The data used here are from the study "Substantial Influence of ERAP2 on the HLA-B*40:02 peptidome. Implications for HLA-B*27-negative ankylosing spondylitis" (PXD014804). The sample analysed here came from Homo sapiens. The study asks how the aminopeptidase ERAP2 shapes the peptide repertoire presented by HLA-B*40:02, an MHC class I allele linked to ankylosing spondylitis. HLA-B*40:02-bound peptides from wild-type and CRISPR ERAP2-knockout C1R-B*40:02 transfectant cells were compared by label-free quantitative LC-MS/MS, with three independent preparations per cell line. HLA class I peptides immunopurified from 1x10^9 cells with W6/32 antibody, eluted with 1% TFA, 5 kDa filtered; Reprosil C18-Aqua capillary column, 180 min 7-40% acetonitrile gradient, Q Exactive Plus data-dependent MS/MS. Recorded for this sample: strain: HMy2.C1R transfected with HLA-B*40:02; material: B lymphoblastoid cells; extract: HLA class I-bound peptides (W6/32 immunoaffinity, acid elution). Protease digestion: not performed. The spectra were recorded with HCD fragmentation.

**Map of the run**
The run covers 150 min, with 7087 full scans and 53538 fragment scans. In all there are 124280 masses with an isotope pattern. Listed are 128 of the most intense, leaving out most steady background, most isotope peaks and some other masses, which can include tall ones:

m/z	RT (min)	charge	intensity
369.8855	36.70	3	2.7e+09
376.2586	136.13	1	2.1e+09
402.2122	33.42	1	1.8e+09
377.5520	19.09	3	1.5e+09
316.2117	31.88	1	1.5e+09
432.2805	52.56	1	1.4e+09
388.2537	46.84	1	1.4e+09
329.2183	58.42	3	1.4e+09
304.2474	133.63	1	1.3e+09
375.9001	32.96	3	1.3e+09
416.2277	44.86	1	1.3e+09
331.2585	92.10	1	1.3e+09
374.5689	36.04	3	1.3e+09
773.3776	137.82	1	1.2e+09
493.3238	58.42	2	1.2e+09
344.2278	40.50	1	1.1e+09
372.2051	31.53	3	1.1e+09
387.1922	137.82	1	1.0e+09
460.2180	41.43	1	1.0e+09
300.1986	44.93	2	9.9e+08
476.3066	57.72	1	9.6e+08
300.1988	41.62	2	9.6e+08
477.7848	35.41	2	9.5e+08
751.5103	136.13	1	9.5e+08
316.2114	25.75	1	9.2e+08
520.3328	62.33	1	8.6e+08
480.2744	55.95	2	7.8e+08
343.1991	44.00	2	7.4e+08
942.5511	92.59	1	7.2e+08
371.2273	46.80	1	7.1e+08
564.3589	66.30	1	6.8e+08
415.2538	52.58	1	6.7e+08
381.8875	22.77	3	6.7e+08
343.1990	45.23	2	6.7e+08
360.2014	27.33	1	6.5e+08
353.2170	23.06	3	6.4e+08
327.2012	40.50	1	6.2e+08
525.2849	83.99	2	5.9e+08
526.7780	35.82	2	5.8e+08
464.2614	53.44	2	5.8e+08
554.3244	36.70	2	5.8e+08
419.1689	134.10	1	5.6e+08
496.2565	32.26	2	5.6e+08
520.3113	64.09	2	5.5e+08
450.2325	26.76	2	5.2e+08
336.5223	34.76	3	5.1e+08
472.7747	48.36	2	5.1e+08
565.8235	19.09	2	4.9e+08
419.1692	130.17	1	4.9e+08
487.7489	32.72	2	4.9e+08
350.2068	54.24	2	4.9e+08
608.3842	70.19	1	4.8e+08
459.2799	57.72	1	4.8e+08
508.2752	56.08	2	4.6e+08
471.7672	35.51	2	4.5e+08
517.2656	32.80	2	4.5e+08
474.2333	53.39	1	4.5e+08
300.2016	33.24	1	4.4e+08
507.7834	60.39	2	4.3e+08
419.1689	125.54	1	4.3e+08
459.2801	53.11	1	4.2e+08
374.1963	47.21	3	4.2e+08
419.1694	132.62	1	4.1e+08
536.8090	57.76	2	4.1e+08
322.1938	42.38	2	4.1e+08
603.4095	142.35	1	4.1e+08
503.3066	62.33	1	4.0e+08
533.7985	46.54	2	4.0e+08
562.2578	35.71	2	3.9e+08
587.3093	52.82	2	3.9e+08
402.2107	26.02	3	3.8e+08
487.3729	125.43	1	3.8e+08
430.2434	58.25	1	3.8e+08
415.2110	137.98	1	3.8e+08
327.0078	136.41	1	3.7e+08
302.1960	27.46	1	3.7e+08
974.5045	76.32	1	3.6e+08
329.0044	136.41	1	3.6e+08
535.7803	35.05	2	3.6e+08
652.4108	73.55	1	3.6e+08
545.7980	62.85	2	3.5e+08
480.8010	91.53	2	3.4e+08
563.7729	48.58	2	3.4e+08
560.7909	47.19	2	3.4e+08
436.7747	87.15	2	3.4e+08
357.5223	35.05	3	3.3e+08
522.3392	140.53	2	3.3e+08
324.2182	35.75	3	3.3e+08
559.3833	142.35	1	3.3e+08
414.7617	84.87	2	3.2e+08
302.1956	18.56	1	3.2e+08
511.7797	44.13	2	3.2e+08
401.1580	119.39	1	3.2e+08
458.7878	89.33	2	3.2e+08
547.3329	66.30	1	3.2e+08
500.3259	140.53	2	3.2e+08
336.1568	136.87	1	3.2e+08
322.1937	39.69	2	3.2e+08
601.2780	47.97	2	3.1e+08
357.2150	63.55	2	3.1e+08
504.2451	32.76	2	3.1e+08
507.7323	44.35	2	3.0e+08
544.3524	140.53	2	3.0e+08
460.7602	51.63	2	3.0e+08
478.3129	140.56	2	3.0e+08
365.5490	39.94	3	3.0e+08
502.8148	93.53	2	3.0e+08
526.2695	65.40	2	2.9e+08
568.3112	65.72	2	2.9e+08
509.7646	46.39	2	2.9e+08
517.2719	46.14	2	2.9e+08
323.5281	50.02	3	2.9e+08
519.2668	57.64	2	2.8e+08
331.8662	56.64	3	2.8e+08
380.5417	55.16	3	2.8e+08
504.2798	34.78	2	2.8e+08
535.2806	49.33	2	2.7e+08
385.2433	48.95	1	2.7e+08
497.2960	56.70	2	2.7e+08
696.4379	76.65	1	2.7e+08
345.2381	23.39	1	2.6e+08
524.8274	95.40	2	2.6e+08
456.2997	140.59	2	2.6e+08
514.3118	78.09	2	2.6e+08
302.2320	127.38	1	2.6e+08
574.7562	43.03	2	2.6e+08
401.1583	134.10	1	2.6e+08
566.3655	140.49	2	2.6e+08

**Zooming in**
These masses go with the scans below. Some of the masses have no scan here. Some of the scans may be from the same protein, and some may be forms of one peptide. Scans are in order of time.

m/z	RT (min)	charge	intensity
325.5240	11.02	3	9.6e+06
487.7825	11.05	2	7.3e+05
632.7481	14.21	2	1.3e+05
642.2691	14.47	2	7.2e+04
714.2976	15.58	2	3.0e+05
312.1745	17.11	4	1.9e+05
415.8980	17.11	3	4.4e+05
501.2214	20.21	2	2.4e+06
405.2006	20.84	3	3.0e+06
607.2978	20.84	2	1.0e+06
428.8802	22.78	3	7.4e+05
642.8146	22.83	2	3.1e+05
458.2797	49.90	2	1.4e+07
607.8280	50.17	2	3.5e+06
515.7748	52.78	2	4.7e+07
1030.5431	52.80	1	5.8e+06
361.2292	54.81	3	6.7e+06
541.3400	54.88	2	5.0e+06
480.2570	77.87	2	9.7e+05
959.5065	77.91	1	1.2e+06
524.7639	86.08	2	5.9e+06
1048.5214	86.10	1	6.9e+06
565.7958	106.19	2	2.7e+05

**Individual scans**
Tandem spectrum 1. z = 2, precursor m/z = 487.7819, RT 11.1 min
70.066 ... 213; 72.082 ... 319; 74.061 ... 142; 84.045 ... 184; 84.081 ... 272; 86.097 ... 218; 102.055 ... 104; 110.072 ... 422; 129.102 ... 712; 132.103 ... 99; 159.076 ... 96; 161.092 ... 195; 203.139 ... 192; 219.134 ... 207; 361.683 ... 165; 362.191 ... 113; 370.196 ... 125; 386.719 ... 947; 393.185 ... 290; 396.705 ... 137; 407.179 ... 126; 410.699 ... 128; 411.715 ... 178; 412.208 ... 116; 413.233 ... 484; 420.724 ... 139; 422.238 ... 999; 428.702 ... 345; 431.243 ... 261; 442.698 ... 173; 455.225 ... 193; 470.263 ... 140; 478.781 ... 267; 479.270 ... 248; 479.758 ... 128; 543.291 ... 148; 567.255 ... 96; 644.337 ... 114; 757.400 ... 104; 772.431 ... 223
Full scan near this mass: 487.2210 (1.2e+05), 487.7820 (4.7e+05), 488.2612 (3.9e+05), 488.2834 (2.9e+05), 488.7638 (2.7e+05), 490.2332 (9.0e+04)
First choice: REKETKAL
Chance of being right: 0.90
Peak annotations:
ion	m/z
immonium T	74.061
immonium E-H2O	84.045
immonium K-NH3	84.081
immonium L/I	86.097
immonium E	102.055
y1	132.103
y2	203.139
b6++	386.719
b7-H2O++	413.233
b7++	422.238
precursor-H2O++	478.781
precursor-NH3++	479.270
b4	543.291
b5	644.337
b6	772.431

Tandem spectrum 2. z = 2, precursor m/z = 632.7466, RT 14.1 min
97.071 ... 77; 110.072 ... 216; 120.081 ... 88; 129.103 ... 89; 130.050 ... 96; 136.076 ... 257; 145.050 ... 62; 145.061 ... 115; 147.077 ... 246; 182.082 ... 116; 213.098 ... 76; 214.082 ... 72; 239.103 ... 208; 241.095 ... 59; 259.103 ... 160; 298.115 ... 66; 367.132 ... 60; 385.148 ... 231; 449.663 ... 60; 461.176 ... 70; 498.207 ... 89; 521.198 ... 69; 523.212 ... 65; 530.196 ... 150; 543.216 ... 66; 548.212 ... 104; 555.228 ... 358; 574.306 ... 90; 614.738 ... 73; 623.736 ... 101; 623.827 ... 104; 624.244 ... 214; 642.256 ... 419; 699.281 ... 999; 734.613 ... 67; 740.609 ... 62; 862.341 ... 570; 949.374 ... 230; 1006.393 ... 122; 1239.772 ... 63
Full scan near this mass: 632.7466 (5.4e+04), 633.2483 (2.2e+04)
First choice: GSGGGSYGSGGGGGGHG
Chance of being right: 0.90
Peak annotations:
ion	m/z
immonium H	110.072
immonium Y	136.076
b2	145.061
y2	213.098
b4-H2O	241.095
b4	259.103
b5-H2O	298.115
b6-H2O	385.148
y7	498.207
y14-H2O++	523.212
b7-H2O	548.212
y8	555.228
precursor-H2O++	623.736
precursor-NH3++	624.244
y9	642.256
y10	699.281
y11	862.341
y12	949.374
y13	1006.393

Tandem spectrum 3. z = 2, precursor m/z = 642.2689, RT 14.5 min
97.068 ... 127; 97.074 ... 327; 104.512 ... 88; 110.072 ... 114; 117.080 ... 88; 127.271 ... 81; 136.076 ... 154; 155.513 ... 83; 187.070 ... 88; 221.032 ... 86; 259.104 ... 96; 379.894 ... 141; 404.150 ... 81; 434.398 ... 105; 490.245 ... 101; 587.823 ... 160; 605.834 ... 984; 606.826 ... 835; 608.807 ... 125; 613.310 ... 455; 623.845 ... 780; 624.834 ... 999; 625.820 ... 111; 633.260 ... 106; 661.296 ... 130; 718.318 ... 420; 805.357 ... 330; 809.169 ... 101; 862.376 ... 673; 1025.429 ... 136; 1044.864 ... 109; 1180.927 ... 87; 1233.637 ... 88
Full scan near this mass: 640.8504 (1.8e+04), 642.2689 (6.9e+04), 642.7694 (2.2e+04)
First choice: GGGSYGSGGGGGGGRGS
Chance of being right: 0.90
Peak annotations:
ion	m/z
immonium Y	136.076
b4	259.104
b5-H2O	404.150
y6	490.245
precursor-H2O++	633.260
y9	661.296
y10	718.318
y11	805.357
y12	862.376
y13	1025.429

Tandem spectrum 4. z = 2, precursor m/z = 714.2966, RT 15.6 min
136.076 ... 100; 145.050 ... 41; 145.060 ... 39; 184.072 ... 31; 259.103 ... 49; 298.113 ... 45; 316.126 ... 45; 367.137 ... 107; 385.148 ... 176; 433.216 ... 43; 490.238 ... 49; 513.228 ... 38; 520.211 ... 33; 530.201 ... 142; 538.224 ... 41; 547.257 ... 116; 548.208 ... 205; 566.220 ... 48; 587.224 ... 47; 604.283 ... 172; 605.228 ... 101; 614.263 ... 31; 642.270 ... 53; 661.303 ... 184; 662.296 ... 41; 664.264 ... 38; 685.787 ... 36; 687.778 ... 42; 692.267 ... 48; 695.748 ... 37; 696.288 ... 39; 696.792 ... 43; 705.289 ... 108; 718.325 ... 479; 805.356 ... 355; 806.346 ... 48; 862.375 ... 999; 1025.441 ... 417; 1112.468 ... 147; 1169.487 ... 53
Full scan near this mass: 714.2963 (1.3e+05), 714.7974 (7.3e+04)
Relative to scan 3, the neutral mass is about 144.06 Da heavier. Shared peaks include scan 3's y6, y9, y10, y11, y12 and y13.
First choice: GSGGGSYGSGGGGGGGRGS
Chance of being right: 0.99
Peak annotations:
ion	m/z
immonium Y	136.076
b2	145.060
b3-H2O	184.072
b4	259.103
b5-H2O	298.113
b5	316.126
b6-H2O	385.148
y5	433.216
y6	490.238
y13++	513.228
a7	538.224
y7	547.257
b7-H2O	548.208
b7	566.220
y8	604.283
b8-H2O	605.228
y17++	642.270
y9	661.303
y18++	685.787
b9-H2O	692.267
precursor-H2O++	705.289
y10	718.325
y11	805.356
y12	862.375
y13	1025.441
y14	1112.468
y15	1169.487

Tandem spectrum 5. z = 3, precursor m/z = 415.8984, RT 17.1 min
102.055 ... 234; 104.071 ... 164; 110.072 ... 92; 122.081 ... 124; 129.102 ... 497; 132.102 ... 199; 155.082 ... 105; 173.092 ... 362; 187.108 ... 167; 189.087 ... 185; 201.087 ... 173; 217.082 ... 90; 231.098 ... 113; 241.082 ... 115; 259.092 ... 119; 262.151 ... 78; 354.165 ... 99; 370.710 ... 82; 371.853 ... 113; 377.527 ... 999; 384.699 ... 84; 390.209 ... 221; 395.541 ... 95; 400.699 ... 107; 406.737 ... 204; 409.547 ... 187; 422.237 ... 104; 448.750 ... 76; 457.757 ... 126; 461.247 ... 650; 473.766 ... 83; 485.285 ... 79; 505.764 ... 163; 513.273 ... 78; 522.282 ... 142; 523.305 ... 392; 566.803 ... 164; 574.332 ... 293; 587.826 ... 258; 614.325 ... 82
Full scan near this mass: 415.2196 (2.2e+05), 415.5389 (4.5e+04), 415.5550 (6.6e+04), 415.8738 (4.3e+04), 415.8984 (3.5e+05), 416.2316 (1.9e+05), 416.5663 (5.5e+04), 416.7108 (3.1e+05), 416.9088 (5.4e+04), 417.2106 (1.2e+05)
First choice: AEAREKETKAL
Chance of being right: 0.90
Peak annotations:
ion	m/z
immonium E	102.055
y1	132.102
a2	173.092
b2	201.087
internal-AREK	485.285
b9-H2O++	513.273
b9++	522.282
y9++	523.305
y10++	587.826

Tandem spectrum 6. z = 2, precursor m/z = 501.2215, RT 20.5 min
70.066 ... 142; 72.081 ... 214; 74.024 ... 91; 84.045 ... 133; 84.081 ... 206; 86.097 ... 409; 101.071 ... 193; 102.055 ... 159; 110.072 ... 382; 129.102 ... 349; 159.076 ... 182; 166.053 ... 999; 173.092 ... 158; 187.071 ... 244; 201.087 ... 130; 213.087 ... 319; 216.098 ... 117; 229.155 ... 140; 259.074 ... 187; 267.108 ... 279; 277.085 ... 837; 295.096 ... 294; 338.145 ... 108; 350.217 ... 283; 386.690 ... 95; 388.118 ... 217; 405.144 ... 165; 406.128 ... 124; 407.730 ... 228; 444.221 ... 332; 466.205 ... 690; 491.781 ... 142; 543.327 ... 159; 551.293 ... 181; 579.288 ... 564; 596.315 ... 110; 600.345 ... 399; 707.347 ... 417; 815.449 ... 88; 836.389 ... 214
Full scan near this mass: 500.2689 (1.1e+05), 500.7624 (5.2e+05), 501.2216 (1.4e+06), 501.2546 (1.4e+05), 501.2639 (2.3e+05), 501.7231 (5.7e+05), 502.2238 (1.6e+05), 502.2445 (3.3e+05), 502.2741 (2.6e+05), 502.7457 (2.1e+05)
First choice: HEAQIQEM[Oxidation]
Chance of being right: 0.99
Peak annotations:
ion	m/z
immonium E-H2O	84.045
immonium L/I	86.097
immonium Q	101.071
immonium E	102.055
immonium H	110.072
y1	166.053
internal-EA-CO	173.092
internal-EA	201.087
b2	267.108
y2-H2O	277.085
y2	295.096
b3	338.145
y3-H2O	405.144
y3-NH3	406.128
b4	466.205
a5	551.293
b5	579.288
b6	707.347
b7	836.389

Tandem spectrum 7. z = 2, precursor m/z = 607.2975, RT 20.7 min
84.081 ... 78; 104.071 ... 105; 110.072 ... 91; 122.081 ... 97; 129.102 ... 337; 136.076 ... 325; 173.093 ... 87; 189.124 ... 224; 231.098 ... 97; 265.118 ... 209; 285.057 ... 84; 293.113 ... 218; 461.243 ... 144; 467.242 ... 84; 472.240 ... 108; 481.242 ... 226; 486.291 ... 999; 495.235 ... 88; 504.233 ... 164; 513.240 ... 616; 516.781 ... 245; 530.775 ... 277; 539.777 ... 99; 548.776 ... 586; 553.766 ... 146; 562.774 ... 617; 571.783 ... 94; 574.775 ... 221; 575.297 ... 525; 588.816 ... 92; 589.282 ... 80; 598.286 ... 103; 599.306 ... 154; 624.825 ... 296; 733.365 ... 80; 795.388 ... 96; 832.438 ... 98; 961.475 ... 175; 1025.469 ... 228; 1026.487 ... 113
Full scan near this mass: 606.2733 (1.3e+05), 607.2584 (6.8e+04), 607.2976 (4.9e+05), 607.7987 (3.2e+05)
First choice: YEKRM[Oxidation]ATEVA
Chance of being right: 0.90
Peak annotations:
ion	m/z
immonium K-NH3	84.081
immonium Y	136.076
y2	189.124
a2	265.118
b2	293.113
y8++	461.243
y5-H2O	472.240
b8-H2O++	504.233
b8++	513.240
b9-H2O++	553.766
b9++	562.774
precursor-CH4SO++	575.297
b6	795.388
b8-CH4SO	961.475
b8	1025.469

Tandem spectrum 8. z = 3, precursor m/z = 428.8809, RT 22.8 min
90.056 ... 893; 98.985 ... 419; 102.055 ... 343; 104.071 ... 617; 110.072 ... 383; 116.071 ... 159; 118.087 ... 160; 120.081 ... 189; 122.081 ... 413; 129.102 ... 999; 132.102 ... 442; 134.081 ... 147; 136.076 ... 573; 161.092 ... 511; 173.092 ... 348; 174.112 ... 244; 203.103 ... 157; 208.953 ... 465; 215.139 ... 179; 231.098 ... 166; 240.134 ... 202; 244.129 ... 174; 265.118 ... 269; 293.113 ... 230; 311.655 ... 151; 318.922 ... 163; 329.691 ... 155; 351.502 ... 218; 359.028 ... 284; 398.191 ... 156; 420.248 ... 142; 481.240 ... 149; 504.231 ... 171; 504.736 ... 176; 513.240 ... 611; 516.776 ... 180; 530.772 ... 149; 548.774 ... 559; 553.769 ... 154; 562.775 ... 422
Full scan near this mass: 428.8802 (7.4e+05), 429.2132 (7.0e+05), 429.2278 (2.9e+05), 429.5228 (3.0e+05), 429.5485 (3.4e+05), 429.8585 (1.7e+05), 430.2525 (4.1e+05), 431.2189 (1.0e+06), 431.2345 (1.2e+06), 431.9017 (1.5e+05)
Relative to scan 7, the neutral mass is about 71.04 Da heavier. Shared peaks include scan 7's b2, b8++ and b9++.
First choice: YEKRM[Oxidation]ATEVAA
Chance of being right: 0.99
Peak annotations:
ion	m/z
y1	90.056
immonium E	102.055
immonium Y	136.076
y2	161.092
a2	265.118
b2	293.113
b6++	398.191
b8-H2O++	504.231
b8-H2O++ M+1	504.736
b8++	513.240
b9-H2O++	553.769
b9++	562.775

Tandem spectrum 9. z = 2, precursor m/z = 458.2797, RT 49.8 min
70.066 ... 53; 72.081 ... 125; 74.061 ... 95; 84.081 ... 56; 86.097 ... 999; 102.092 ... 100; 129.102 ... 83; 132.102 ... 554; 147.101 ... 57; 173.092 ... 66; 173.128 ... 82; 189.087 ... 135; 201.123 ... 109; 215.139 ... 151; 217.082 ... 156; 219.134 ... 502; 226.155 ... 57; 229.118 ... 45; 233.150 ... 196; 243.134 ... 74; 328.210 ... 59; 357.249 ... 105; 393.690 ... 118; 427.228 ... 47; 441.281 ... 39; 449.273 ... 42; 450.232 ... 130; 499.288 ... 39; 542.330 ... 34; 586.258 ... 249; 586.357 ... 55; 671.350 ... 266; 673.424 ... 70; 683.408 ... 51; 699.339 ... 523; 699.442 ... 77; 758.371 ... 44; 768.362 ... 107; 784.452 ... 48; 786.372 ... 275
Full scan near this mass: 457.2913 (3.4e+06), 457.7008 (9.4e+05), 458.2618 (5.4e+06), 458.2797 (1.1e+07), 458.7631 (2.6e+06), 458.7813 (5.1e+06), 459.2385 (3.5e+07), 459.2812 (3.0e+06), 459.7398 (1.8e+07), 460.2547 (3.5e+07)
First choice: LEKQIATL
Chance of being right: 0.80
Lower-ranked matches: LEQKLATL, probability 0.15
Peak annotations under the best match:
ion	m/z
immonium T	74.061
immonium K-NH3	84.081
immonium L/I	86.097
y1	132.102
a2	215.139
y2	233.150
b2	243.134
y6-H2O++	328.210
internal-KQIA	441.281
precursor-H2O++	449.273
b4	499.288
y6	673.424
b6	683.408
b7	784.452

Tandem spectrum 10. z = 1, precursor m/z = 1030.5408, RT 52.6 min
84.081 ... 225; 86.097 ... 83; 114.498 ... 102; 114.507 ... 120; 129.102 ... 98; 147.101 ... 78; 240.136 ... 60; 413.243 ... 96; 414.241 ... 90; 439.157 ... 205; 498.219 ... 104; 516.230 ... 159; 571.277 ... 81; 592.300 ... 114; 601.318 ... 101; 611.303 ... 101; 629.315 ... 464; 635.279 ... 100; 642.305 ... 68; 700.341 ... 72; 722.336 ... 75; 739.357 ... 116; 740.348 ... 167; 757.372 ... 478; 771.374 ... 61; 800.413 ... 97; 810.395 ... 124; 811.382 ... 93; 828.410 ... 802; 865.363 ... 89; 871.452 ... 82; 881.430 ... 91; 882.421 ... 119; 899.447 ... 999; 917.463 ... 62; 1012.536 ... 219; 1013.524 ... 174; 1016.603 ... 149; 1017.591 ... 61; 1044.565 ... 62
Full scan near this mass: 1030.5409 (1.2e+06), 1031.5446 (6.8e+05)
First choice: KEEELQAAL
Chance of being right: 0.99
Peak annotations:
ion	m/z
immonium K-NH3	84.081
immonium L/I	86.097
b4-H2O	498.219
b4	516.230
a5	601.318
b5-H2O	611.303
b5	629.315
b6-H2O	739.357
b6-NH3	740.348
b6	757.372
a7	800.413
b7-H2O	810.395
b7-NH3	811.382
b7	828.410
a8	871.452
b8-H2O	881.430
b8-NH3	882.421
b8	899.447
precursor-H2O	1012.536
precursor-NH3	1013.524

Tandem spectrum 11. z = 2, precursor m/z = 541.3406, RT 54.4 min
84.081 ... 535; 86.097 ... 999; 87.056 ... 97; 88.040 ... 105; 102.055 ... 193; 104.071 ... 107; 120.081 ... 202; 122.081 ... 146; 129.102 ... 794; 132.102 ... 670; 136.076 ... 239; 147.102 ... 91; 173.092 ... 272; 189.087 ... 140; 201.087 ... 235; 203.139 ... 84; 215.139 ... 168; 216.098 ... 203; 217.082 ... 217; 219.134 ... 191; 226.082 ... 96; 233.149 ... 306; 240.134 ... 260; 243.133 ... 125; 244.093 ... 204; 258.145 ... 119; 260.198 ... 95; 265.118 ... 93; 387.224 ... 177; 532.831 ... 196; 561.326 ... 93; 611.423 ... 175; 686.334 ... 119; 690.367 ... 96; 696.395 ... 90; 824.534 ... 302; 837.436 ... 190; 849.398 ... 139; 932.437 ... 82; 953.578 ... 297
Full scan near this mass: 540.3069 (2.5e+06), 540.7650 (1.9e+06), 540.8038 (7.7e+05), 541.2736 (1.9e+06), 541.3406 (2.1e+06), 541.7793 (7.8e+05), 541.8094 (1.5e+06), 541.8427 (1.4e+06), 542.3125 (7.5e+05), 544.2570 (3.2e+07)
First choice: KENVIRPIL
Chance of being right: 0.99
Peak annotations:
ion	m/z
immonium K-NH3	84.081
immonium L/I	86.097
immonium N	87.056
immonium E	102.055
y1	132.102
b2-H2O	240.134
b2	258.145
precursor-NH3++	532.831
y5	611.423
y7	824.534
y8	953.578

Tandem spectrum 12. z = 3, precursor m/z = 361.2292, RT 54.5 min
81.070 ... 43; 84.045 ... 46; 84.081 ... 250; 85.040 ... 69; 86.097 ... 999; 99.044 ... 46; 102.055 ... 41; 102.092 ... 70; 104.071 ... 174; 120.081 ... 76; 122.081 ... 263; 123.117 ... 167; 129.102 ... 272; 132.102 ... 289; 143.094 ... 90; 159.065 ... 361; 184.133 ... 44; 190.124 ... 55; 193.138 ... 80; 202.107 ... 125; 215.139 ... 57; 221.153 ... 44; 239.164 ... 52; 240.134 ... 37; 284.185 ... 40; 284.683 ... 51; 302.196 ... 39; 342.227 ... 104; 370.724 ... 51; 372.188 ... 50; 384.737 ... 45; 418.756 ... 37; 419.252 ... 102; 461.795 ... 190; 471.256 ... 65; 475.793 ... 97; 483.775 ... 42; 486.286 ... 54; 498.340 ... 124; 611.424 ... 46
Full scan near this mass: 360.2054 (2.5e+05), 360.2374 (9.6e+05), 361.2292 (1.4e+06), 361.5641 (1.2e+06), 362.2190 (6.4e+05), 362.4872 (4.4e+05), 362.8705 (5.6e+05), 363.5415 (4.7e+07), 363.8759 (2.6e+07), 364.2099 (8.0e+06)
First choice: KENVIRPIL
Chance of being right: 0.99
Peak annotations:
ion	m/z
immonium E-H2O	84.045
immonium K-NH3	84.081
immonium L/I	86.097
immonium E	102.055
y1	132.102
b2-H2O	240.134
b6++	370.724
b3	372.188
b7++	419.252
b4	471.256
b8++	475.793
y4	498.340
y5	611.424

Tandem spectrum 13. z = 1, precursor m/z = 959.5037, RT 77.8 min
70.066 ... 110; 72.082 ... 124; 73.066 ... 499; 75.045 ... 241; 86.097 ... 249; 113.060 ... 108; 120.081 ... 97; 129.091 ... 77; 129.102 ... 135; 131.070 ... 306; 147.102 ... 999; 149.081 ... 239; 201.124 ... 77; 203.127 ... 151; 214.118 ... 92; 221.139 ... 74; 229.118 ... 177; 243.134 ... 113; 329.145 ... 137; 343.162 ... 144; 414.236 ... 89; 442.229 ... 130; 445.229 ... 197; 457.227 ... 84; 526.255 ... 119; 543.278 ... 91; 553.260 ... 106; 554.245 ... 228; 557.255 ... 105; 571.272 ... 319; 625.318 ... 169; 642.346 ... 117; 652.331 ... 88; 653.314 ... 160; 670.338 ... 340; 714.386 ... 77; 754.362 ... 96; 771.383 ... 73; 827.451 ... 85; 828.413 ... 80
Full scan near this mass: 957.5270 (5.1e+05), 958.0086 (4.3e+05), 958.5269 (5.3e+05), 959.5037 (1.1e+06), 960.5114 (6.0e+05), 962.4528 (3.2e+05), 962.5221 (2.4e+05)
First choice: VELDNVTGL
Chance of being right: 0.95
Peak annotations:
ion	m/z
immonium V	72.082
immonium L/I	86.097
a2	201.124
b2	229.118
internal-DNV	329.145
internal-LDN	343.162
internal-LDNV	442.229
b4	457.227
a5	543.278
b5-H2O	553.260
b5-NH3	554.245
b5	571.272
a6	642.346
b6-H2O	652.331
b6-NH3	653.314
b6	670.338
b7-NH3	754.362
b7	771.383
b8	828.413

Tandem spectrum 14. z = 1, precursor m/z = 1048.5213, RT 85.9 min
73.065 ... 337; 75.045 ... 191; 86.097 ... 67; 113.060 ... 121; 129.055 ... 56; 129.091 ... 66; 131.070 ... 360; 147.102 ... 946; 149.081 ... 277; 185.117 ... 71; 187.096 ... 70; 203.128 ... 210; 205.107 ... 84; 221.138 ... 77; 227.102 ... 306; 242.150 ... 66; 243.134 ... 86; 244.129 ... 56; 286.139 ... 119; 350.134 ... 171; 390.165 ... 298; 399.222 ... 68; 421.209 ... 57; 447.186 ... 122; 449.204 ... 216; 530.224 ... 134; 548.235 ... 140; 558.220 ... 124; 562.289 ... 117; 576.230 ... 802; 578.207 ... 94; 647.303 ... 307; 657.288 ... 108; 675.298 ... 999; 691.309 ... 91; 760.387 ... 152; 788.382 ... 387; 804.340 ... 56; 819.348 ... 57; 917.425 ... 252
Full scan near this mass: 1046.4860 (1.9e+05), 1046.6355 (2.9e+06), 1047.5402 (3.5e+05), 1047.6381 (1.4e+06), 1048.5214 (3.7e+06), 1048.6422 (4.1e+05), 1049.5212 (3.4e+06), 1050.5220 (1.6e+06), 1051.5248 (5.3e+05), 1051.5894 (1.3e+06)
First choice: PEGEYVELL
Chance of being right: 0.90
Peak annotations:
ion	m/z
immonium L/I	86.097
b2	227.102
internal-GEY	350.134
internal-GEYV	449.204
a5	548.235
b5-H2O	558.220
b5	576.230
a6	647.303
b6-H2O	657.288
b6	675.298
b7	804.340
b8	917.425

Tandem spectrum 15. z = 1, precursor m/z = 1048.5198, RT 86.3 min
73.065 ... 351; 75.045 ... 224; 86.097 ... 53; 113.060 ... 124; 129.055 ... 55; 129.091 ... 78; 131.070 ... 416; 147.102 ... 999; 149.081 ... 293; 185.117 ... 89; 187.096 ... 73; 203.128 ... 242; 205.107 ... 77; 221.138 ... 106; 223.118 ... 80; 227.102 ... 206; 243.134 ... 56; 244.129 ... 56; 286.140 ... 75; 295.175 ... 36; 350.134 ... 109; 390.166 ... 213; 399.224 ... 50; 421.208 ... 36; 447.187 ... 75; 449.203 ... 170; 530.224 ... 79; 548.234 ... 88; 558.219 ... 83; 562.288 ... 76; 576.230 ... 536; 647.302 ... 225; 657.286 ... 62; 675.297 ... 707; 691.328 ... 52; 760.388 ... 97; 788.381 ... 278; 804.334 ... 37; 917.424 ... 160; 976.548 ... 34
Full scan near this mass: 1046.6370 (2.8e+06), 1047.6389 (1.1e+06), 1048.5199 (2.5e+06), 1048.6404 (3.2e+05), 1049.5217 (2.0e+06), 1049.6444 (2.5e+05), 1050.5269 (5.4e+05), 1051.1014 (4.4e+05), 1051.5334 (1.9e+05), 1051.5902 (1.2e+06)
Same precursor as scan 14 and at about the same time. The peaks in common include scan 14's b2, b5, b6, b7 and b8.
First choice: PEGEYVELL
Chance of being right: 0.95
Peak annotations:
ion	m/z
immonium L/I	86.097
b2	227.102
internal-GEY	350.134
internal-GEYV	449.203
a5	548.234
b5-H2O	558.219
b5	576.230
a6	647.302
b6-H2O	657.286
b6	675.297
b7	804.334
b8	917.424

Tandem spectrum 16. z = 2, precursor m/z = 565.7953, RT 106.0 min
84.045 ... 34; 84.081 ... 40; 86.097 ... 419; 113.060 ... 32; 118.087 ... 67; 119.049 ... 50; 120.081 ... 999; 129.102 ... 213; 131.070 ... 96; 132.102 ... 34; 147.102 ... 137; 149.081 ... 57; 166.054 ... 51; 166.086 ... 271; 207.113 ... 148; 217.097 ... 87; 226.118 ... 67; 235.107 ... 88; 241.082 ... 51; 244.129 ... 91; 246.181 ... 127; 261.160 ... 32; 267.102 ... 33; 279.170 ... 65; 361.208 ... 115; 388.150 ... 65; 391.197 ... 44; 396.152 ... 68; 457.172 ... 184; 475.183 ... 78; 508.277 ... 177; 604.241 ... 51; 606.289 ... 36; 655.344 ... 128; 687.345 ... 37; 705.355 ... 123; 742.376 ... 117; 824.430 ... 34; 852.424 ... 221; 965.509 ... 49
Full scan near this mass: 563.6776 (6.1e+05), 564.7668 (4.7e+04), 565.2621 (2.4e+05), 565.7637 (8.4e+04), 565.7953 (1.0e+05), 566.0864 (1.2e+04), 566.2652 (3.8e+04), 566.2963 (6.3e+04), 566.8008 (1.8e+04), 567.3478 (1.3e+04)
First choice: EEHPLVFLF
Chance of being right: 0.90
Peak annotations:
ion	m/z
immonium E-H2O	84.045
immonium L/I	86.097
immonium F	120.081
y1	166.086
b2-H2O	241.082
y2-H2O	261.160
y2	279.170
b3	396.152
b5	606.289
b6-H2O	687.345
b6	705.355
a7	824.430
b7	852.424
b8	965.509

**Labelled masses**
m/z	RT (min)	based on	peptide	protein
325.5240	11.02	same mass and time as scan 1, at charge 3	REKETKAL	MYH9 (or a close relative)
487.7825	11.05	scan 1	REKETKAL	MYH9 (or a close relative)
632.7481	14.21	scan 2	GSGGGSYGSGGGGGGHG	KRT1 (or a close relative), a contaminant
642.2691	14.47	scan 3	GGGSYGSGGGGGGGRGS	KRT1 (or a close relative), a contaminant
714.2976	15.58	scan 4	GSGGGSYGSGGGGGGGRGS	KRT1 (or a close relative), a contaminant
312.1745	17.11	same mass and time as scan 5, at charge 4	AEAREKETKAL	MYH9 (or a close relative)
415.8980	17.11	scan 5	AEAREKETKAL	MYH9 (or a close relative)
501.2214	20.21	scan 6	HEAQIQEM[Oxidation]	MYH9
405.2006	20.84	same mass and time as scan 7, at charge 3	YEKRM[Oxidation]ATEVA	RPS6
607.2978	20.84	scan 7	YEKRM[Oxidation]ATEVA	RPS6
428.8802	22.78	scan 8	YEKRM[Oxidation]ATEVAA	RPS6
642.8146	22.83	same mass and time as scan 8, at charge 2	YEKRM[Oxidation]ATEVAA	RPS6
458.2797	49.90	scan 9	LEKQIATL (uncertain)	MYH9, if the peptide is right
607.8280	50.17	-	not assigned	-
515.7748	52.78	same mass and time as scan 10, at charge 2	KEEELQAAL	MYH9 (or a close relative)
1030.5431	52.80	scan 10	KEEELQAAL	MYH9 (or a close relative)
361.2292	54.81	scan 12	KENVIRPIL	CLPB
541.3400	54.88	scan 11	KENVIRPIL	CLPB
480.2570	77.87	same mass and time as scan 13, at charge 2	VELDNVTGL	MYH9
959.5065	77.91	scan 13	VELDNVTGL	MYH9
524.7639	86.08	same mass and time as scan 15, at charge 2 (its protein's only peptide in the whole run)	PEGEYVELL	ARHGEF40 (rests on one peptide)
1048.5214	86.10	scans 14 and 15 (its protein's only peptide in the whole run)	PEGEYVELL	ARHGEF40 (rests on one peptide)
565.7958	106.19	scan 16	EEHPLVFLF	CLPB

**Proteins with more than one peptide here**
- Scans 1, 5, 6, 10 and 13: 5 peptides of Myosin-9 (MYH9, P35579). These scans cover residues 1081-1089, 1183-1190, 1280-1288 and 1469-1479 of its 1960 residues. 3 of the peptides could also come from a close relative. Scan 9 may belong here too.
- Scans 2, 3 and 4: 3 peptides of Keratin, type II cytoskeletal 1 (KRT1, P04264), a common contaminant. These scans cover residues 533-551 and 560-576 of its 644 residues.
- Scans 7 and 8: 2 peptides of Small ribosomal subunit protein eS6 (RPS6, P62753). These scans cover residues 28-38 of its 249 residues.
- Scans 11, 12 and 16: 2 peptides of Mitochondrial disaggregase (CLPB, Q9H078). These scans cover residues 371-379 and 541-549 of its 707 residues.